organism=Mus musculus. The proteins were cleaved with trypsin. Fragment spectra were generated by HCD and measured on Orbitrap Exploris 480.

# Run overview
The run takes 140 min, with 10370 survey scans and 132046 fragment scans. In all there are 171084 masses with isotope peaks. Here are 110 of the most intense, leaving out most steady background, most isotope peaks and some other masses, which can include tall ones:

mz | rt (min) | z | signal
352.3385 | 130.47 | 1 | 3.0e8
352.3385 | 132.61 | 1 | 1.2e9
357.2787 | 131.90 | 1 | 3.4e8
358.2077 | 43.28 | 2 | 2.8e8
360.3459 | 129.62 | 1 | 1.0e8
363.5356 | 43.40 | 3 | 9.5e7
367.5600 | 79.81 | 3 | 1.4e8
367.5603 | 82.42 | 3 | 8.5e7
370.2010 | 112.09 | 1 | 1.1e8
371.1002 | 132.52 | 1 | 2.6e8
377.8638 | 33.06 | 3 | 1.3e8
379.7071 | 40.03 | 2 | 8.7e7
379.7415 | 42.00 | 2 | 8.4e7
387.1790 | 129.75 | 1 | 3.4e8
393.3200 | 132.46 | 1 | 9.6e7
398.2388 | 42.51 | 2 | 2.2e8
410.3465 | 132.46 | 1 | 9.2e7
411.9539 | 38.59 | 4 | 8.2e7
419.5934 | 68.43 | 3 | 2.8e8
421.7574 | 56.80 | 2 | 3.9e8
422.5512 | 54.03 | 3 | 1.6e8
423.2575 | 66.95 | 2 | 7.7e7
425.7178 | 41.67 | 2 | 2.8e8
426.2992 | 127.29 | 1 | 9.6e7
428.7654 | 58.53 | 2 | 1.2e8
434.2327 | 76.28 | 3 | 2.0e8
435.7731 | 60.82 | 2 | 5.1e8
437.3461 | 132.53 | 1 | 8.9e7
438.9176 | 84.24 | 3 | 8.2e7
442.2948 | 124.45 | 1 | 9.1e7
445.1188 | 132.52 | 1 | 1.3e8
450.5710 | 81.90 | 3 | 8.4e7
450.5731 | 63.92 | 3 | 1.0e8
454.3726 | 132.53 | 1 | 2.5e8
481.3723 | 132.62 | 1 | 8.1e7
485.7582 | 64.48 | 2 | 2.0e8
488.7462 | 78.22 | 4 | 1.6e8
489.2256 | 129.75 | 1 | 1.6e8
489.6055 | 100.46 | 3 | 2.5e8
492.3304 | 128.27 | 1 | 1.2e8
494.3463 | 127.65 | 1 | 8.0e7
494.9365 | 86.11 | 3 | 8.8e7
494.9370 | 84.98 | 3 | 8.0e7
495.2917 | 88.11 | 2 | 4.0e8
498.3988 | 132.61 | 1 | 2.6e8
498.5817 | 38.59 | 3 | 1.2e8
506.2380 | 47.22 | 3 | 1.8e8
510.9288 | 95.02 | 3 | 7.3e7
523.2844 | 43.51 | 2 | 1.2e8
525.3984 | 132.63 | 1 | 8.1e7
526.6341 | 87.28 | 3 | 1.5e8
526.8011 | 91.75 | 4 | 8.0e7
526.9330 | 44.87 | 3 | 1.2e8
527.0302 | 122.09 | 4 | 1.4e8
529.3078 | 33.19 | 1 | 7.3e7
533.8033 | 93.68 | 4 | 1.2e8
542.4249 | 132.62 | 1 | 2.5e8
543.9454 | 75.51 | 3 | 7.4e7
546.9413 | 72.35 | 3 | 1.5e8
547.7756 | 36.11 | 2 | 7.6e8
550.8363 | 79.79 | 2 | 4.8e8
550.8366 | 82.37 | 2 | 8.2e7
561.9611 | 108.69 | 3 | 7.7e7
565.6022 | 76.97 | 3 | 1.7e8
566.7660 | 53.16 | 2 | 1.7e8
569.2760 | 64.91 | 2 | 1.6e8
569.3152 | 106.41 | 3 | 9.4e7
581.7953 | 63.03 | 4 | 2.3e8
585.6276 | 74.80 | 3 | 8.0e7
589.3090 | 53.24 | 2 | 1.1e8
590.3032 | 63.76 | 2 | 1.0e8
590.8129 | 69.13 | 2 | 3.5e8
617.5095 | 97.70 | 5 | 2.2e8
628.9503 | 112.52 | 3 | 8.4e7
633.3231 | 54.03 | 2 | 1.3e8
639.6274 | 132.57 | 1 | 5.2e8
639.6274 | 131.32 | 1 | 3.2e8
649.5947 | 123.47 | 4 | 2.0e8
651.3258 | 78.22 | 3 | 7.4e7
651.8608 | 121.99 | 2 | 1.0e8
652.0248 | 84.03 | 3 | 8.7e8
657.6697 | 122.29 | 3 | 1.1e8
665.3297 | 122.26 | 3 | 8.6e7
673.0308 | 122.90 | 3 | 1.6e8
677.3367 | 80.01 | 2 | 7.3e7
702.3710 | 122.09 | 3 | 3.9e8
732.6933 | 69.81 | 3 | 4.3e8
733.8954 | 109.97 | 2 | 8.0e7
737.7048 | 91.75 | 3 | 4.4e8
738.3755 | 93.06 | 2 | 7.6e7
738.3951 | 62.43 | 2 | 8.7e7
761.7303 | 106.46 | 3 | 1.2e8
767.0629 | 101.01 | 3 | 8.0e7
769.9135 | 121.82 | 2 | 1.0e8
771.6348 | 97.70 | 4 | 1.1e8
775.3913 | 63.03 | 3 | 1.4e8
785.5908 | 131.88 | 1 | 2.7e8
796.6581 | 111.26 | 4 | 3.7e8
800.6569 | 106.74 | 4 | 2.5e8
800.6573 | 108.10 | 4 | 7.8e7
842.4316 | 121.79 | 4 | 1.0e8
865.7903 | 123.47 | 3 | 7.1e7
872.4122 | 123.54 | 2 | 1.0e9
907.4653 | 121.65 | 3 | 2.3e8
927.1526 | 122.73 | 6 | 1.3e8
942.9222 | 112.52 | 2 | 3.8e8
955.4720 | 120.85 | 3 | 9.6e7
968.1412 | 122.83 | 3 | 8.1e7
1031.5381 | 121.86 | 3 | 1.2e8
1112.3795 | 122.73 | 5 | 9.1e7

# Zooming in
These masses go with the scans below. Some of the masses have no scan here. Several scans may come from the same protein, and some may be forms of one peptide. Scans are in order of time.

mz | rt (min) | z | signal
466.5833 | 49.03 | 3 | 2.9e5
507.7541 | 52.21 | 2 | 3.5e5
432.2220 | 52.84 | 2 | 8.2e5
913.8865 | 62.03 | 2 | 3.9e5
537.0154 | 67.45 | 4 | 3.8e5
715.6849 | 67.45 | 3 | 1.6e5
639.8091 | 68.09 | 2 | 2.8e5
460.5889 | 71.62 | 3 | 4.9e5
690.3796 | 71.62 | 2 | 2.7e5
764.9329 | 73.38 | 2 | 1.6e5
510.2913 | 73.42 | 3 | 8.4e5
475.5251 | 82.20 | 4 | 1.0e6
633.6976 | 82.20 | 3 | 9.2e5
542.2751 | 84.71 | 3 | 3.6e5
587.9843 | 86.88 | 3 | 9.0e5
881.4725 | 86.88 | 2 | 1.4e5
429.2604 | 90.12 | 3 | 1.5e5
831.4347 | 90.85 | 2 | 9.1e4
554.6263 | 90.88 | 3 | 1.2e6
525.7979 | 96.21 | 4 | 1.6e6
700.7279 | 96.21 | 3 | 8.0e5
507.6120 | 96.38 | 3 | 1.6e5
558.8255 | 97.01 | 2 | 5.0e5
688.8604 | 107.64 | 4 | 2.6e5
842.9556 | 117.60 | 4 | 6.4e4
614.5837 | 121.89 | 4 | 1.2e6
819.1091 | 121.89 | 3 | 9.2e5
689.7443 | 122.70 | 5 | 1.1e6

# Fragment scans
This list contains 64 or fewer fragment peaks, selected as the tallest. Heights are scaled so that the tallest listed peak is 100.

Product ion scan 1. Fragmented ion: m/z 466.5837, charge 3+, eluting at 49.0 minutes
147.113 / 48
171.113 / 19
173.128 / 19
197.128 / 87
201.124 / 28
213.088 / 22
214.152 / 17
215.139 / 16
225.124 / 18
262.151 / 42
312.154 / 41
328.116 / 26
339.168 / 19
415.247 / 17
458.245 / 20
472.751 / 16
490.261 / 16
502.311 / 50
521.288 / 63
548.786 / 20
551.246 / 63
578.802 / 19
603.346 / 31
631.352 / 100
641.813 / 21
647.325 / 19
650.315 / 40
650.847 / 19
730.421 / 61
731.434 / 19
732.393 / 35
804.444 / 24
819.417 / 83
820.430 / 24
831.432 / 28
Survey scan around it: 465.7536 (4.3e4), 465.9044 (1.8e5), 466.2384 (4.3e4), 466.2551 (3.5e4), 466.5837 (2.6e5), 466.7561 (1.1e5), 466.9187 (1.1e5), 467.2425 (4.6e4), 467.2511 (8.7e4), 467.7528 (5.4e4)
Leading candidate: QIDPDVVEAQRK 99%
From: Deubiquitinating protein VCPIP1 (Vcpip1, Q8CDG3)
Ions assigned:
mz,ion
631.35,y5
551.25,b5-H2O
521.29,y9++
730.42,y6
502.31,y4
147.11,y1
312.15,internal-PDV
650.32,b6-H2O
328.12,internal-DPD
213.09,internal-DP
578.80,y10++
339.17,b3-H2O
225.12,b2-NH3
415.25,y7++
214.15,a2

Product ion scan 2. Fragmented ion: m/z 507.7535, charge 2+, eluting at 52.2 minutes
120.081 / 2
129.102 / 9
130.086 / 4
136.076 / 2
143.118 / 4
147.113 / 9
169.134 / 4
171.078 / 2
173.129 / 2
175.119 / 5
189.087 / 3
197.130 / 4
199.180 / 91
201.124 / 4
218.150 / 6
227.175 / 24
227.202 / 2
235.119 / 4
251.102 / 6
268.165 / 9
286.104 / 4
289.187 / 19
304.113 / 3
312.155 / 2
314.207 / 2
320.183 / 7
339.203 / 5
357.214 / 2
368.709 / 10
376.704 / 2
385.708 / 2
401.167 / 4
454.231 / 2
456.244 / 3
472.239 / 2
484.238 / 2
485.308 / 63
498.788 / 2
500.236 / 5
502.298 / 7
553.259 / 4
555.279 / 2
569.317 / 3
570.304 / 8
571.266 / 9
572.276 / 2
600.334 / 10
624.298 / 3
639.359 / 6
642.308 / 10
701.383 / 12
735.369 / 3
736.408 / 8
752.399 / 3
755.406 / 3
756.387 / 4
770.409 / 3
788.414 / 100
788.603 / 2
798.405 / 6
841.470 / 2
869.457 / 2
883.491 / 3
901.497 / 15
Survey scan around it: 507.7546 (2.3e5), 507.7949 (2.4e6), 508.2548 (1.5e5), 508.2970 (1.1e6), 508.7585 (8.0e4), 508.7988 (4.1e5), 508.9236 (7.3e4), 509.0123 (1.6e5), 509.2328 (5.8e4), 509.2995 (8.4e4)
Leading candidate: DYPHLVDR 90%
From: Dedicator of cytokinesis protein 2 (Dock2, Q8C3J5)
Ions assigned:
mz,ion
368.71,y6++
736.41,y6
502.30,y4
320.18,y5++
639.36,y5
251.10,a2
175.12,y1
136.08,Y immonium
Probably mixed in: LLSTDPVAAK, charge 2, m/z 507.79; its peaks: y1 147.11, y2 218.15, b2 227.18, y3 289.19, b3 314.21, y5 485.31, y6 600.33, y7 701.38, y8 788.41, y9 901.50

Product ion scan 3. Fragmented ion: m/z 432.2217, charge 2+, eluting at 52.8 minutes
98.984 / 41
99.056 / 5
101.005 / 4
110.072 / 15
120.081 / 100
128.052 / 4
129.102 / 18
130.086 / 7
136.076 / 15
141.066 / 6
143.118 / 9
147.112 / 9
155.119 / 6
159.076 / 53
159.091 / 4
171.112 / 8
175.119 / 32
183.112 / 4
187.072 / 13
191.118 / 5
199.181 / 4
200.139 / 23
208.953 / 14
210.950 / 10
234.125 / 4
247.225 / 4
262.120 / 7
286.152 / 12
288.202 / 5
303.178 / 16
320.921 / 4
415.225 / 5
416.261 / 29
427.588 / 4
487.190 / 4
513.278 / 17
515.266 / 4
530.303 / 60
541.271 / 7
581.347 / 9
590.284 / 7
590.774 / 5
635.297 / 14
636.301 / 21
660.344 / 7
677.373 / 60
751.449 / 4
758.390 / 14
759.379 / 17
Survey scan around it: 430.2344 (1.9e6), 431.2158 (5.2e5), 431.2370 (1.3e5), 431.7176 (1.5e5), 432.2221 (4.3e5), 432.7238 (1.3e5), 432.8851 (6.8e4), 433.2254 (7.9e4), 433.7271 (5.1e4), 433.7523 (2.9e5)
Leading candidate: DAFNIQR 99%
From: Thromboxane-A synthase (Tbxas1, P36423)
Ions assigned:
mz,ion
120.08,F immonium
530.30,y4
677.37,y5
159.08,a2
175.12,y1
416.26,y3
513.28,y4-NH3
303.18,y2
187.07,b2
286.15,y2-NH3
262.12,internal-FN
660.34,y5-NH3
234.13,internal-FN-CO

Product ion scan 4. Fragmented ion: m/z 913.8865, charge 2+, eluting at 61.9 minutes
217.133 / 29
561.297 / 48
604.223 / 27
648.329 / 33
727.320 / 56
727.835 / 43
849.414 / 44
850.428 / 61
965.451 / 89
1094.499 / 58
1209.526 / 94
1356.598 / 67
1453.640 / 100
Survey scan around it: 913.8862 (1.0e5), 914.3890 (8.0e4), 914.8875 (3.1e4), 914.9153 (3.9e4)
Leading candidate: GDSNPFDEDTTSGTEVR 99%
From: Protein kinase C and casein kinase substrate in neurons protein 2 (Pacsin2, Q9WVE8)
Ions assigned:
mz,ion
1453.64,y13
1209.53,y11
965.45,y9
1356.60,y12
850.43,y8
1094.50,y10
727.32,y13++
561.30,y5
648.33,y6
604.22,internal-PFDED

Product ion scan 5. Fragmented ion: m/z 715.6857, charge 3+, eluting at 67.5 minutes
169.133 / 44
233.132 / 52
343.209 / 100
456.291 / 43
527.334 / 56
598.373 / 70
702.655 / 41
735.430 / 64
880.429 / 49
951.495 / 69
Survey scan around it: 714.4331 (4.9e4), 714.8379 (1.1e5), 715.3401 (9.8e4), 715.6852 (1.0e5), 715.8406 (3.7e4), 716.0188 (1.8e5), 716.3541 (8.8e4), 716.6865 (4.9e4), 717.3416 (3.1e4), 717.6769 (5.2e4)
Leading candidate: KQEFMSDTNLSEHAAIPAR 90%
From: Dedicator of cytokinesis protein 2 (Dock2, Q8C3J5)
Ions assigned:
mz,ion
343.21,y3
598.37,y6
951.50,y9
735.43,y7
527.33,y5
880.43,y16++
456.29,y4

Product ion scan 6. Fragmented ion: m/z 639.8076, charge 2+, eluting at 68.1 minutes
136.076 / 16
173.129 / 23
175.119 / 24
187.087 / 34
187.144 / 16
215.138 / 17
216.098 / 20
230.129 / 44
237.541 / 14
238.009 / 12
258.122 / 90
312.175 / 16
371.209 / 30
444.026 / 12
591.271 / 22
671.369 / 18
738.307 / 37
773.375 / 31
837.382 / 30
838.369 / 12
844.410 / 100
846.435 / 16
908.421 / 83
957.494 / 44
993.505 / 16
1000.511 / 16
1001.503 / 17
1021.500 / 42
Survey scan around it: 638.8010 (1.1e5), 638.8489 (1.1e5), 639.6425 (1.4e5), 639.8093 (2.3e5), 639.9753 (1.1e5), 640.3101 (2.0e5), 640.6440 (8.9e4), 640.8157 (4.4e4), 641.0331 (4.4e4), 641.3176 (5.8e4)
Leading candidate: AWIAVM[+15.9949]SEAER 99%
From: Protein kinase C and casein kinase substrate in neurons protein 2 (Pacsin2, Q9WVE8)
Ions assigned:
mz,ion
258.12,b2
908.42,y8
230.13,a2
957.49,y9-CH4SO
1021.50,y9
738.31,y6
773.38,y7-CH4SO
371.21,b3
837.38,y7
175.12,y1
591.27,y5

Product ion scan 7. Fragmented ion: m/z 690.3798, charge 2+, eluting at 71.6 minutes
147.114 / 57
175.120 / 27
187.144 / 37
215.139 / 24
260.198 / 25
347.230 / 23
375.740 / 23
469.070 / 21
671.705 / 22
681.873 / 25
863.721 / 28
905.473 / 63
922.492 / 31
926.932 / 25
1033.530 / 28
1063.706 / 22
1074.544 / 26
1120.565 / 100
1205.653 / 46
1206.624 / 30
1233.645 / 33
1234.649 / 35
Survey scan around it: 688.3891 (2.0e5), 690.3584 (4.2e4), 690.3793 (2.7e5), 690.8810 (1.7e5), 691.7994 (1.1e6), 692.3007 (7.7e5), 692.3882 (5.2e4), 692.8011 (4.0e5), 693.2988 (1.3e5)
Leading candidate: TIYRELEQSIK 99%
From: Protein kinase C and casein kinase substrate in neurons protein 2 (Pacsin2, Q9WVE8)
Ions assigned:
mz,ion
1120.57,b9
905.47,b7
147.11,y1
1205.65,a10
187.14,a2
1234.65,b10 M+1
1233.65,b10
1033.53,b8
260.20,y2
681.87,precursor-NH3++
215.14,b2
347.23,y3

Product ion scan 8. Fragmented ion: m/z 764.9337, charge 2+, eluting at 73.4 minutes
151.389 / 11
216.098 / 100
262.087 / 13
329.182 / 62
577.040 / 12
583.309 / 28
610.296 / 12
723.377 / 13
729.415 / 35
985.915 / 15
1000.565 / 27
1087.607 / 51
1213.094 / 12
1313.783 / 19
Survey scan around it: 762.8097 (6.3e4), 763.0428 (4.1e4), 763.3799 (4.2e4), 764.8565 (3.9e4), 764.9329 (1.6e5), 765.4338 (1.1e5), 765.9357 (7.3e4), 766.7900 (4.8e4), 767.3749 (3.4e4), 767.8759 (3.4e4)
Leading candidate: SQLLSGTLPKDELK 90%
From: Dedicator of cytokinesis protein 2 (Dock2, Q8C3J5)
Ions assigned:
mz,ion
216.10,b2
329.18,b3
1087.61,y10
729.42,y6
583.31,internal-PKDEL
1000.57,y9
1313.78,y12

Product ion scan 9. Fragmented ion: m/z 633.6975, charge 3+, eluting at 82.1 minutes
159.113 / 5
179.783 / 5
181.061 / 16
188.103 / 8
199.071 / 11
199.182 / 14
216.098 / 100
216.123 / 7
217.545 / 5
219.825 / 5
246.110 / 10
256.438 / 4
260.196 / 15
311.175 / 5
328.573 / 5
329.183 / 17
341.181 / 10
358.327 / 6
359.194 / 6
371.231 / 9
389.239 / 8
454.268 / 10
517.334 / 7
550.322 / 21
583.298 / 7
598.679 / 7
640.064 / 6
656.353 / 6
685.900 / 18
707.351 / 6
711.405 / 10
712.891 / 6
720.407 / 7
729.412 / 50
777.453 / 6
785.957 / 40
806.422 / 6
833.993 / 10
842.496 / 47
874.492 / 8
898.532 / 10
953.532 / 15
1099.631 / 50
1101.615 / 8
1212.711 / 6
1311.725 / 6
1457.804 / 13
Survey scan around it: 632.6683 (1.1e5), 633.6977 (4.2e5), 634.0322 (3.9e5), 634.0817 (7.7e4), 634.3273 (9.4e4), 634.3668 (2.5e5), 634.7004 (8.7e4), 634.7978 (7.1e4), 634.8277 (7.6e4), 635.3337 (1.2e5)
Relative to scan 8, the neutral mass is about 370.22 Da heavier. Shared peaks include that scan's b2 and b3. Moved by the same mass: that scan's y6 to 1099.63 (y9 here), y10 to 1457.80 (y13 here).
Leading candidate: SQLLSGTLPKDELKELK 99%
From: Dedicator of cytokinesis protein 2 (Dock2, Q8C3J5)
Ions assigned:
mz,ion
216.10,b2
1099.63,y9
729.41,y13++
842.50,y15++
785.96,y14++
550.32,y9++
685.90,y12++
329.18,b3
260.20,y2
1457.80,y13
199.07,b2-NH3
833.99,y15-NH3++
454.27,internal-LPKD
711.41,internal-PKDELK
341.18,internal-PKD
246.11,internal-SGT
371.23,y3-H2O
188.10,a2
389.24,y3
874.49,y7
517.33,y4
720.41,y13-H2O++
359.19,internal-LSGT
1212.71,y10
777.45,y14-NH3++
311.18,b3-H2O

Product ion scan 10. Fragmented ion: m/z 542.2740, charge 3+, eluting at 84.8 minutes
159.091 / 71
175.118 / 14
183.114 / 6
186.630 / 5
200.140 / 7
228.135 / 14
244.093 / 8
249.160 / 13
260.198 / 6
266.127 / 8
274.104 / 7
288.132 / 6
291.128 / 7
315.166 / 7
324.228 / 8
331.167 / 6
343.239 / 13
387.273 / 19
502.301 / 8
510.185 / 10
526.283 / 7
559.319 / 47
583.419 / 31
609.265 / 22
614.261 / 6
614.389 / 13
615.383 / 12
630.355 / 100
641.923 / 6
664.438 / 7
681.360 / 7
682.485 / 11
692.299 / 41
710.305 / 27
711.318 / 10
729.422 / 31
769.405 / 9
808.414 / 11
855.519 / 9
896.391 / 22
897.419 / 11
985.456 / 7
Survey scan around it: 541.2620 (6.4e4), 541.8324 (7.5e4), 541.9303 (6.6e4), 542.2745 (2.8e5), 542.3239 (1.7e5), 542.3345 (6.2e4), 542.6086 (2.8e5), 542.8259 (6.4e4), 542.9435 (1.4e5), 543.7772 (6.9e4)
Leading candidate: HQDEVTWVAGDVIR 99%
From: Structural maintenance of chromosomes flexible hinge domain-containing protein 1 (Smchd1, Q6P5D8)
Ions assigned:
mz,ion
630.36,y6
159.09,W immonium
559.32,y5
692.30,b6-H2O
729.42,y7
710.31,b6
609.27,b5
896.39,b7
387.27,y3
228.14,internal-VAG
175.12,y1
510.19,b4
502.30,y4
244.09,internal-QD
266.13,b2
288.13,internal-TW

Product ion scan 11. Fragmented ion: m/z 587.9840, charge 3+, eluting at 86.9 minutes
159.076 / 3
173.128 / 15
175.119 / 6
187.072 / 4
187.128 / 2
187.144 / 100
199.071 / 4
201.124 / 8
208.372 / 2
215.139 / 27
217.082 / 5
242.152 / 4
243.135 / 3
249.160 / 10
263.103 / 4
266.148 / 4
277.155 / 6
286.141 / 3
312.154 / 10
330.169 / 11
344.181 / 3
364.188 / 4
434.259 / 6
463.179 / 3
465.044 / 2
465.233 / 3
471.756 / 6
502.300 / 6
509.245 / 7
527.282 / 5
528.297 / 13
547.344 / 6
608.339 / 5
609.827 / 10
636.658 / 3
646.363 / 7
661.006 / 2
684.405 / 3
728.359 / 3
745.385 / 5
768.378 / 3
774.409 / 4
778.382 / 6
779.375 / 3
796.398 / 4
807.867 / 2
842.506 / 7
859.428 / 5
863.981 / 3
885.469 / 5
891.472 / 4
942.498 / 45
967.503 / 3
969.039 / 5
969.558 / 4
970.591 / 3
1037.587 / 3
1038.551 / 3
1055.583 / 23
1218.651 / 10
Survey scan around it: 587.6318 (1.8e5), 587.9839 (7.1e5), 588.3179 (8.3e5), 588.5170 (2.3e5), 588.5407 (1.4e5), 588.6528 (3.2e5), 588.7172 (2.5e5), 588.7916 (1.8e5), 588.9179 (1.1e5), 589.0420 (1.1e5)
Leading candidate: TLESLYLGSNHISSIK 99%
From: CD180 antigen (Cd180, Q62192)
Ions assigned:
mz,ion
187.14,a2
942.50,y9
215.14,b2
1055.58,y10
173.13,internal-SL-CO
528.30,y10++
330.17,internal-LES
312.15,internal-LES-H2O
1218.65,y11
249.16,internal-LY-CO
609.83,y11++
201.12,internal-SL
471.76,y9++
434.26,y4
547.34,y5
277.16,internal-LY
885.47,y8
217.08,internal-ES
364.19,internal-SLY
774.41,y14++
199.07,internal-ES-H2O
243.14,internal-LE
684.41,y6
1038.55,y10-NH3
344.18,b3
1037.59,y10-H2O

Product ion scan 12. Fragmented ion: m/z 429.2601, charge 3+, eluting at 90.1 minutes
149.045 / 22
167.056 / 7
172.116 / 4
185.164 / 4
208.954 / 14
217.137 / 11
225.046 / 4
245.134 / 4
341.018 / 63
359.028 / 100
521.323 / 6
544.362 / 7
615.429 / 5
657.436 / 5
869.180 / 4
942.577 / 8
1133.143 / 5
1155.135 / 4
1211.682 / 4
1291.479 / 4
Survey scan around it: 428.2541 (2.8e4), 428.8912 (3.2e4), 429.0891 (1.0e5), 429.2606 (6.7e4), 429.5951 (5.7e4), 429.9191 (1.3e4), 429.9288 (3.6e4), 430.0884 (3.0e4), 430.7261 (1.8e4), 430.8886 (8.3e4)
Leading candidate: MLVGDIIQIRK 90%
From: Dedicator of cytokinesis protein 2 (Dock2, Q8C3J5)
Ions assigned:
mz,ion
217.14,a2
942.58,y8
544.36,y4
521.32,y9++
657.44,y5
245.13,b2

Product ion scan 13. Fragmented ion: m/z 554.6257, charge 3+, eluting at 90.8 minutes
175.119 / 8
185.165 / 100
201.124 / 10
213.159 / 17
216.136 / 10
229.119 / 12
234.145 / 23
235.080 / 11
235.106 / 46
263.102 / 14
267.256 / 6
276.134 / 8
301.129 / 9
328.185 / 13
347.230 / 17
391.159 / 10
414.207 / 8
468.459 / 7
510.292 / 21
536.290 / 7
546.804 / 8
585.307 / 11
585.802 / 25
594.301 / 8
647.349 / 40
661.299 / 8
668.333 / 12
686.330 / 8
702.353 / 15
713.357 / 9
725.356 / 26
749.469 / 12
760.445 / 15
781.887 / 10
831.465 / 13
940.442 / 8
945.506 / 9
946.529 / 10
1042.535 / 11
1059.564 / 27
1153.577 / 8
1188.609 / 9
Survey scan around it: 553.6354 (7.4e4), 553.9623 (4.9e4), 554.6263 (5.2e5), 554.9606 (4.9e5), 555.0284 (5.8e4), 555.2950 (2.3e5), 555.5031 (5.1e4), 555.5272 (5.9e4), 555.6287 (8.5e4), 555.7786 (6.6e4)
Leading candidate: VLDFQNNAIHYLSK 99%
From: CD180 antigen (Cd180, Q62192)
Ions assigned:
mz,ion
185.17,a2
235.11,internal-DF-CO
647.35,y5
1059.56,y9
725.36,y12++
585.80,y10-NH3++
234.15,y2
510.29,y4
347.23,y3
213.16,b2
760.45,y6
263.10,internal-DF
328.19,b3
831.47,y7
229.12,internal-LD
585.31,b5-H2O
1042.54,y9-NH3
391.16,internal-DFQ
216.14,y2-H2O
201.12,internal-LS
781.89,y13++
301.13,internal-HY
945.51,y8
594.30,y10++
276.13,internal-FQ

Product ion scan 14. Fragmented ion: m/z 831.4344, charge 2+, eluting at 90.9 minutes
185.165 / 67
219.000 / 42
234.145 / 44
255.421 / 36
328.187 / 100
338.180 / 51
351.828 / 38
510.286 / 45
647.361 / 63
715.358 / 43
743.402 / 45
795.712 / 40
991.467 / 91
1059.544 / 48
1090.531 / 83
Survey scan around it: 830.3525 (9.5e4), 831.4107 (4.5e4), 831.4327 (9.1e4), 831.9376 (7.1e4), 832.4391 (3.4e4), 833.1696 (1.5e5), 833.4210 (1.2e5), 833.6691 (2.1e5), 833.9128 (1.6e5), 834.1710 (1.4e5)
The same neutral mass as scan 13, at another charge and at about the same time. The peaks in common include that scan's b3, y2, y4, y5 and y9.
Leading candidate: VLDFQNNAIHYLSK 90%
From: CD180 antigen (Cd180, Q62192)
Ions assigned:
mz,ion
328.19,b3
185.17,a2
647.36,y5
1059.54,y9
510.29,y4
743.40,y6-NH3
234.15,y2

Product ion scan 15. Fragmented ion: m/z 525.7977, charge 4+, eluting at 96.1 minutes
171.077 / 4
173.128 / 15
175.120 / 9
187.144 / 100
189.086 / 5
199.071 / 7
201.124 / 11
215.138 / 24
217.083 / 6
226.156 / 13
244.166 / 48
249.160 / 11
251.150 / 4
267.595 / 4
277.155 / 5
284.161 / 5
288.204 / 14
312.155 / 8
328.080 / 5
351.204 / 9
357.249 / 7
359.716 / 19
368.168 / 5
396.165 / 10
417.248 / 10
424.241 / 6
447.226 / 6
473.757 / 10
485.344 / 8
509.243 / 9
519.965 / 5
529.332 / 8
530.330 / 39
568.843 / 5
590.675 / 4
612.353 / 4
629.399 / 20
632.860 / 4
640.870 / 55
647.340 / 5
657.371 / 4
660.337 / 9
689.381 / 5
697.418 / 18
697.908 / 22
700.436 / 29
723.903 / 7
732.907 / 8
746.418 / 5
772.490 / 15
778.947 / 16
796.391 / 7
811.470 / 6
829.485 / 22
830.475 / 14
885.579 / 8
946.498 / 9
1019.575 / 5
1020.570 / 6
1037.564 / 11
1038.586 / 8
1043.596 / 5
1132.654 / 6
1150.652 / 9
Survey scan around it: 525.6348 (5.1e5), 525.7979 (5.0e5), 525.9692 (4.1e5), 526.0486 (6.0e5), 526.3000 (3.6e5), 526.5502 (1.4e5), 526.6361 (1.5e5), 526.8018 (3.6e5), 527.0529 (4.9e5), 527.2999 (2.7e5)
Against scan 11, this peptide measures about 338.23 Da heavier. Shared peaks include scan 11's b2. Shifted by that mass, divided by the ion's charge: scan 11's y4 to 772.49 (y7 here), y5 to 885.58 (y8 here), y9++ to 640.87 (y12++ here), y10++ to 697.42 (y13++ here), y11++ to 778.95 (y14++ here).
Leading candidate: TLESLYLGSNHISSIKLPK 99%
From: CD180 antigen (Cd180, Q62192)
Ions assigned:
mz,ion
187.14,a2
640.87,y12++
244.17,y2
215.14,b2
697.42,y13++
778.95,y14++
772.49,y7
226.16,y2-H2O
396.17,internal-GSNH
946.50,b9-H2O
885.58,y8
485.34,y4
357.25,y3
568.84,y10++
612.35,y11++
Probably mixed in: KGGKEFVEAVLELR, charge 3, m/z 525.63; its peaks: y1 175.12, y2 288.20, y3 417.25, y4 530.33, y5 629.40, y6 700.44, b7 746.42

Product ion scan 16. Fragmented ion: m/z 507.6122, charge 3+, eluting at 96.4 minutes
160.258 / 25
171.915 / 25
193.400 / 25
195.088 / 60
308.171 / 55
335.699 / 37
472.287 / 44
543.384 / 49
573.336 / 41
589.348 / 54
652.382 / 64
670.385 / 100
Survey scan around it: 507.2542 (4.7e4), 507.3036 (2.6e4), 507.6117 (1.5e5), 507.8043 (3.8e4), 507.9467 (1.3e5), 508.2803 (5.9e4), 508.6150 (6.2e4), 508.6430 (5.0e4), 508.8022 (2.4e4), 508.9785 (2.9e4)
Leading candidate: GHIPLAFDPTSIPR 90%
From: Nuclear receptor corepressor 2 (Ncor2, Q9WU42)
Ions assigned:
mz,ion
670.39,y6
652.38,y6-H2O
195.09,b2
308.17,b3
589.35,b6
472.29,y4
573.34,y5
335.70,y6++

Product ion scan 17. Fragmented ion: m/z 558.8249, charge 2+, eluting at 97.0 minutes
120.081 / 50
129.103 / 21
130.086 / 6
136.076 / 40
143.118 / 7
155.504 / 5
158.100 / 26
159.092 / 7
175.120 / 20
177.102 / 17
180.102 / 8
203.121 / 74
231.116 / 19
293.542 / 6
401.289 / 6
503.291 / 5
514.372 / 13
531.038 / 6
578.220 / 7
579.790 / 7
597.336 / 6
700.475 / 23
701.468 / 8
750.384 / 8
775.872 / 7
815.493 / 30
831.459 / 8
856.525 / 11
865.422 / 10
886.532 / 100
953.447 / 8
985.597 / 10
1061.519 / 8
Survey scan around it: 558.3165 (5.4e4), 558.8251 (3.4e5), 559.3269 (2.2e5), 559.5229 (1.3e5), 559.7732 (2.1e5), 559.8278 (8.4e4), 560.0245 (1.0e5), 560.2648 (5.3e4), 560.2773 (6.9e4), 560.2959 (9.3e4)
Leading candidate: MVADSVLLLR 99%
From: Thromboxane-A synthase (Tbxas1, P36423)
Ions assigned:
mz,ion
886.53,y8
203.12,a2
815.49,y7
700.48,y6
175.12,y1
231.12,b2
514.37,y4
985.60,y9
401.29,y3

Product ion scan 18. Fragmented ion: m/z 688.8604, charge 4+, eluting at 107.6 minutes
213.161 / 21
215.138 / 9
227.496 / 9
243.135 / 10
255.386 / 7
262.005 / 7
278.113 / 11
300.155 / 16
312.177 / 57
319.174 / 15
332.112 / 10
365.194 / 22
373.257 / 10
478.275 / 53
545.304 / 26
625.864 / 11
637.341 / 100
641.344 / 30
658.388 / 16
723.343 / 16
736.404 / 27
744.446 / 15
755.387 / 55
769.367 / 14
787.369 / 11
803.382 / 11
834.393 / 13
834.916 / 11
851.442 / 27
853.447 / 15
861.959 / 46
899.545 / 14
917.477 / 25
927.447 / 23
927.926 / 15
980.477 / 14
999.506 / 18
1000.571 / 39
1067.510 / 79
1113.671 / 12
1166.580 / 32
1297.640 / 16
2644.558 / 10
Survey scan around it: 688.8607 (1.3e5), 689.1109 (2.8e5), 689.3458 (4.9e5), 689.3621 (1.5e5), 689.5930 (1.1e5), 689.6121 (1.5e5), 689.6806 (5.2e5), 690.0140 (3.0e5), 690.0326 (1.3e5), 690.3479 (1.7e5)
Leading candidate: HGVAIYNFQGSEAQHLTLQIGDVVR 99%
From: Dedicator of cytokinesis protein 2 (Dock2, Q8C3J5)
Ions assigned:
mz,ion
755.39,b7
478.28,b5
861.96,y16++
1000.57,y9
641.34,b6
545.30,y5
917.48,y17-NH3++
927.45,b17++
365.19,b4
999.51,y18++
658.39,y6
853.45,y23+++
899.55,y8
1113.67,y10
625.86,y11++
278.11,internal-YN
373.26,y3
215.14,internal-LT
Probably mixed in: IVGELEQMVSEDVPLDHR, charge 3, m/z 689.35; its peaks: b2 213.16, y2 312.18, y5 637.34, y7 851.44, y8 980.48, y9 1067.51, y10 1166.58

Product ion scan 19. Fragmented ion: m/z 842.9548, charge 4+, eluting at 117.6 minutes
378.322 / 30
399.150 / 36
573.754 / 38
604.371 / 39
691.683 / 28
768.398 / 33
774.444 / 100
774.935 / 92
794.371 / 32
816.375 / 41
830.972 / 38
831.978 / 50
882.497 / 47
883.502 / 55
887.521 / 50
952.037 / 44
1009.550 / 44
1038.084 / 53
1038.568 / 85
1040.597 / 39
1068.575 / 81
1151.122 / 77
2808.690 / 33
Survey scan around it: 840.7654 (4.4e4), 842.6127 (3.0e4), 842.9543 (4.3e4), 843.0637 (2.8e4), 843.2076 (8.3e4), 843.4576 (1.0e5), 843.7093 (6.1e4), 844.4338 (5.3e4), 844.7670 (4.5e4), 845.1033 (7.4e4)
Leading candidate: LPDRLSVTWPEGDELLPNEVRPAGTPIGALR 90%
From: Structural maintenance of chromosomes flexible hinge domain-containing protein 1 (Smchd1, Q6P5D8)
Ions assigned:
mz,ion
774.44,y15++
1068.58,b9
1151.12,y22++
1038.08,y20++
887.52,y17++
882.50,b8
1009.55,y19++
952.04,y18++
604.37,y12++
830.97,y16++
399.15,internal-PEGD

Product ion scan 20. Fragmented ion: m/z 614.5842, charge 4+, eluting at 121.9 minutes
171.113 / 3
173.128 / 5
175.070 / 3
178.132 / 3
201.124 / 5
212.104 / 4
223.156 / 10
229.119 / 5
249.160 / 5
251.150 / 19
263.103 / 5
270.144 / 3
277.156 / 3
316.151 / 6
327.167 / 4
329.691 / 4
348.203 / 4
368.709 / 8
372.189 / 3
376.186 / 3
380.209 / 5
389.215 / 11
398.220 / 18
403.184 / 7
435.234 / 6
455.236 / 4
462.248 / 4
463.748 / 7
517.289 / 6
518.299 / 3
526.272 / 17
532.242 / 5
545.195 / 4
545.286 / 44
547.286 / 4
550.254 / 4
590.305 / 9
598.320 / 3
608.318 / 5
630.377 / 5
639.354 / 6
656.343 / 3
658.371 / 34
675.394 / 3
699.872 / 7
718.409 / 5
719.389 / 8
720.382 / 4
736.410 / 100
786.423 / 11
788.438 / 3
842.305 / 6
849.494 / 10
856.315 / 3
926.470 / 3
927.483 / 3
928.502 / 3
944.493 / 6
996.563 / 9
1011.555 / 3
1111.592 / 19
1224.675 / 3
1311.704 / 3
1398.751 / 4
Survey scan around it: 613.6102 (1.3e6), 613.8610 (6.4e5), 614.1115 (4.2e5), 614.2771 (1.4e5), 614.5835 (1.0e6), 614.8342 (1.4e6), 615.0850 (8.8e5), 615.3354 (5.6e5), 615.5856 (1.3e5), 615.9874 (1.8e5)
Leading candidate: HLFFIQTGISSIDFIPLHNQK 99%
From: CD180 antigen (Cd180, Q62192)
Ions assigned:
mz,ion
736.41,y6
545.29,b4
658.37,b5
1111.59,y9
251.15,b2
398.22,b3
526.27,y4
786.42,b6
389.22,y3
849.49,y7
223.16,a2
590.31,internal-PLHNQ
996.56,y8
368.71,y6++
719.39,y6-NH3
463.75,b8-H2O++
403.18,internal-SSID
699.87,y12++
639.35,y5
517.29,a4
944.49,b8
435.23,b7-H2O++
316.15,internal-SID
201.12,internal-IS
380.21,b3-H2O
630.38,a5
173.13,internal-IS-CO
263.10,internal-DF
229.12,internal-ID
348.20,internal-PLH
329.69,b5++
1398.75,y12
462.25,internal-PLHN
1224.68,y10
175.07,internal-SS
171.11,internal-GI
1311.70,y11
372.19,y3-NH3
376.19,internal-IDF

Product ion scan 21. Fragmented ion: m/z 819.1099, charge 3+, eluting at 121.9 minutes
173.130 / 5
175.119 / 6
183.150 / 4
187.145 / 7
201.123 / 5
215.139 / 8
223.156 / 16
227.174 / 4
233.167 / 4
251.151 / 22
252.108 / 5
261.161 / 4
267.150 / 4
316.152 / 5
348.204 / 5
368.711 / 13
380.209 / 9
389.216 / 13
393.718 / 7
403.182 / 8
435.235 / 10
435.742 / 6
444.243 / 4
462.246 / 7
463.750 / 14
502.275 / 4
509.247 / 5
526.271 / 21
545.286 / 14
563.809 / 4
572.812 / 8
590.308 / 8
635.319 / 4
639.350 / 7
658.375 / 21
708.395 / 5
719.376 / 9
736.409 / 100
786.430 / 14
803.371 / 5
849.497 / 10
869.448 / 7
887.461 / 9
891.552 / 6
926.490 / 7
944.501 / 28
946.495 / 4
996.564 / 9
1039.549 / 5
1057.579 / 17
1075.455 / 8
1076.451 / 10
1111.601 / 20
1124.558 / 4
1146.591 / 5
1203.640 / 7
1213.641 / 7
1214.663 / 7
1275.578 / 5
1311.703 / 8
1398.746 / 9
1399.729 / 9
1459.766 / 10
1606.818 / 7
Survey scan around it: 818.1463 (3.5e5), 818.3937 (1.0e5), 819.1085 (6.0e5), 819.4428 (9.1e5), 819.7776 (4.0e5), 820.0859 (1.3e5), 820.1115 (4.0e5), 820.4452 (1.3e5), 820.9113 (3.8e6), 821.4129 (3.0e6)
The same neutral mass as scan 20, at another charge and at about the same time. The peaks in common include that scan's y5, y6, y6++, y7, y8, y9, y11 and y12.
Leading candidate: HLFFIQTGISSIDFIPLHNQK 99%
From: CD180 antigen (Cd180, Q62192)
Ions assigned:
mz,ion
736.41,y6
944.50,b8
251.15,b2
526.27,y4
658.38,b5
1111.60,y9
1057.58,b9
223.16,a2
786.43,b6
545.29,b4
463.75,b8-H2O++
368.71,y6++
389.22,y3
1459.77,b13
435.24,b7-H2O++
849.50,y7
1398.75,y12
380.21,b3-H2O
887.46,b7
719.38,y6-NH3
996.56,y8
1311.70,y11
403.18,internal-SSID
590.31,internal-PLHNQ
572.81,b10++
393.72,b6++
1606.82,b14
462.25,internal-PLHN
926.49,b8-H2O
1213.64,b11-H2O
639.35,y5
173.13,internal-IS-CO
1146.59,b20-NH3++
348.20,internal-PLH
316.15,internal-SID
201.12,internal-IS
509.25,y4-NH3
252.11,internal-HN
563.81,b10-H2O++
444.24,b7++
261.16,internal-LF
233.17,internal-LF-CO

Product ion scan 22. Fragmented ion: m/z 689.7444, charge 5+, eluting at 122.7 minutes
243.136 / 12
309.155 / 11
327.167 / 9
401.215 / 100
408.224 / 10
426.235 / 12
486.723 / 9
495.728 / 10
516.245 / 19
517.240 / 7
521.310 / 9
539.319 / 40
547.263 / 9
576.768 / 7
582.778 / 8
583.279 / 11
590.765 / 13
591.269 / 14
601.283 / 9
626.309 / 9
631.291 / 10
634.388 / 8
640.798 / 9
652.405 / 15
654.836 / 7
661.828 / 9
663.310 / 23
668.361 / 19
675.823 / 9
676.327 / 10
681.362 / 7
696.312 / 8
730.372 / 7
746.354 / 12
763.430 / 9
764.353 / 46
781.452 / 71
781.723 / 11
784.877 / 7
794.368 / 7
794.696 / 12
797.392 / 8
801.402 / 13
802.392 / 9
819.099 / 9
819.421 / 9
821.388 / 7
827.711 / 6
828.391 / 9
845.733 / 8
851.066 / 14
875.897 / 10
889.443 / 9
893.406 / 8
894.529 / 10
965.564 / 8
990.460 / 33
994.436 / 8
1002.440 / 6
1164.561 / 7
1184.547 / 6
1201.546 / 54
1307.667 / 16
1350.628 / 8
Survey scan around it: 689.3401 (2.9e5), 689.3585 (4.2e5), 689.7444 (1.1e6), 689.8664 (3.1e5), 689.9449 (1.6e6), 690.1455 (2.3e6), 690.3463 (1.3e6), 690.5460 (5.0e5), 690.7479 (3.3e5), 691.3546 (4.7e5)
Leading candidate: IPAGTVLEIAVGALHHDPEHWPNPETFDPER 90%
From: Thromboxane-A synthase (Tbxas1, P36423)
Ions assigned:
mz,ion
401.22,y3
781.45,b8
1201.55,y10
764.35,y6
539.32,b6
990.46,y8
663.31,y5
516.25,y4
652.41,b7
851.07,y22+++
746.35,y6-H2O
794.70,y20+++ M+1
426.24,internal-PAGTV
243.14,internal-LE
309.16,internal-PNP
495.73,y8++
875.90,y14++
894.53,b9
601.28,y10++
486.72,y8-H2O++
763.43,b8-H2O
327.17,internal-PAGT
521.31,b6-H2O
819.10,b23+++
634.39,b7-H2O
965.56,b10
893.41,y7
794.37,y20+++

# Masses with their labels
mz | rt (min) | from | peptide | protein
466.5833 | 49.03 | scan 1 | QIDPDVVEAQRK | Vcpip1
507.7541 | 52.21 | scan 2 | DYPHLVDR | Dock2
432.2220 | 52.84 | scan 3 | DAFNIQR | Tbxas1
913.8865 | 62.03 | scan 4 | GDSNPFDEDTTSGTEVR | Pacsin2
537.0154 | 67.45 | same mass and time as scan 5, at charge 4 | KQEFMSDTNLSEHAAIPAR | Dock2
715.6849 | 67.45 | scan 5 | KQEFMSDTNLSEHAAIPAR | Dock2
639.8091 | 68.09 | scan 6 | AWIAVM[+15.9949]SEAER | Pacsin2
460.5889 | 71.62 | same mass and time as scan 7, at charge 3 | TIYRELEQSIK | Pacsin2
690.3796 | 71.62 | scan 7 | TIYRELEQSIK | Pacsin2
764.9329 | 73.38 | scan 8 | SQLLSGTLPKDELK | Dock2
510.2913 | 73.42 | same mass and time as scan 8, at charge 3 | SQLLSGTLPKDELK | Dock2
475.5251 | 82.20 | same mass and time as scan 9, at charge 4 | SQLLSGTLPKDELKELK | Dock2
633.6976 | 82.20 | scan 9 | SQLLSGTLPKDELKELK | Dock2
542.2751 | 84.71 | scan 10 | HQDEVTWVAGDVIR | Smchd1
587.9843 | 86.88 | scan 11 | TLESLYLGSNHISSIK | Cd180
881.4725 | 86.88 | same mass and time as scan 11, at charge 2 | TLESLYLGSNHISSIK | Cd180
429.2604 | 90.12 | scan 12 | MLVGDIIQIRK | Dock2
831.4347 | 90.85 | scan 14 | VLDFQNNAIHYLSK | Cd180
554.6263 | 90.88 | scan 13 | VLDFQNNAIHYLSK | Cd180
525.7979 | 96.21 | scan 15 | TLESLYLGSNHISSIKLPK | Cd180
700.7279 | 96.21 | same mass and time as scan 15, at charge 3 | TLESLYLGSNHISSIKLPK | Cd180
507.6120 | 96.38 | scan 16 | GHIPLAFDPTSIPR | Ncor2
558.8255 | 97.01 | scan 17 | MVADSVLLLR | Tbxas1
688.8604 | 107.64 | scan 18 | HGVAIYNFQGSEAQHLTLQIGDVVR | Dock2
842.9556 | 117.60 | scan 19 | LPDRLSVTWPEGDELLPNEVRPAGTPIGALR | Smchd1
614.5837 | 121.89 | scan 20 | HLFFIQTGISSIDFIPLHNQK | Cd180
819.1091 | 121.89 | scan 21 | HLFFIQTGISSIDFIPLHNQK | Cd180
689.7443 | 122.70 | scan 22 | IPAGTVLEIAVGALHHDPEHWPNPETFDPER | Tbxas1

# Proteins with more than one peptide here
- Scans 2, 5, 8, 9, 12 and 18: 6 peptides of Dedicator of cytokinesis protein 2 (Dock2, Q8C3J5). These scans cover residues 12-36, 129-145, 385-403 and 1724-1742 of its 1828 residues.
- Scans 3, 17 and 22: 3 peptides of Thromboxane-A synthase (Tbxas1, P36423). These scans cover residues 119-128, 174-180 and 425-455 of its 533 residues.
- Scans 4, 6 and 7: 3 peptides of Protein kinase C and casein kinase substrate in neurons protein 2 (Pacsin2, Q9WVE8). These scans cover residues 82-92, 265-275 and 414-430 of its 486 residues.
- Scans 10 and 19: 2 peptides of Structural maintenance of chromosomes flexible hinge domain-containing protein 1 (Smchd1, Q6P5D8). These scans cover residues 689-719 and 1055-1068 of its 2007 residues.
- Scans 11, 13, 14, 15, 20 and 21: 4 peptides of CD180 antigen (Cd180, Q62192). These scans cover residues 129-168 and 177-190 of its 661 residues.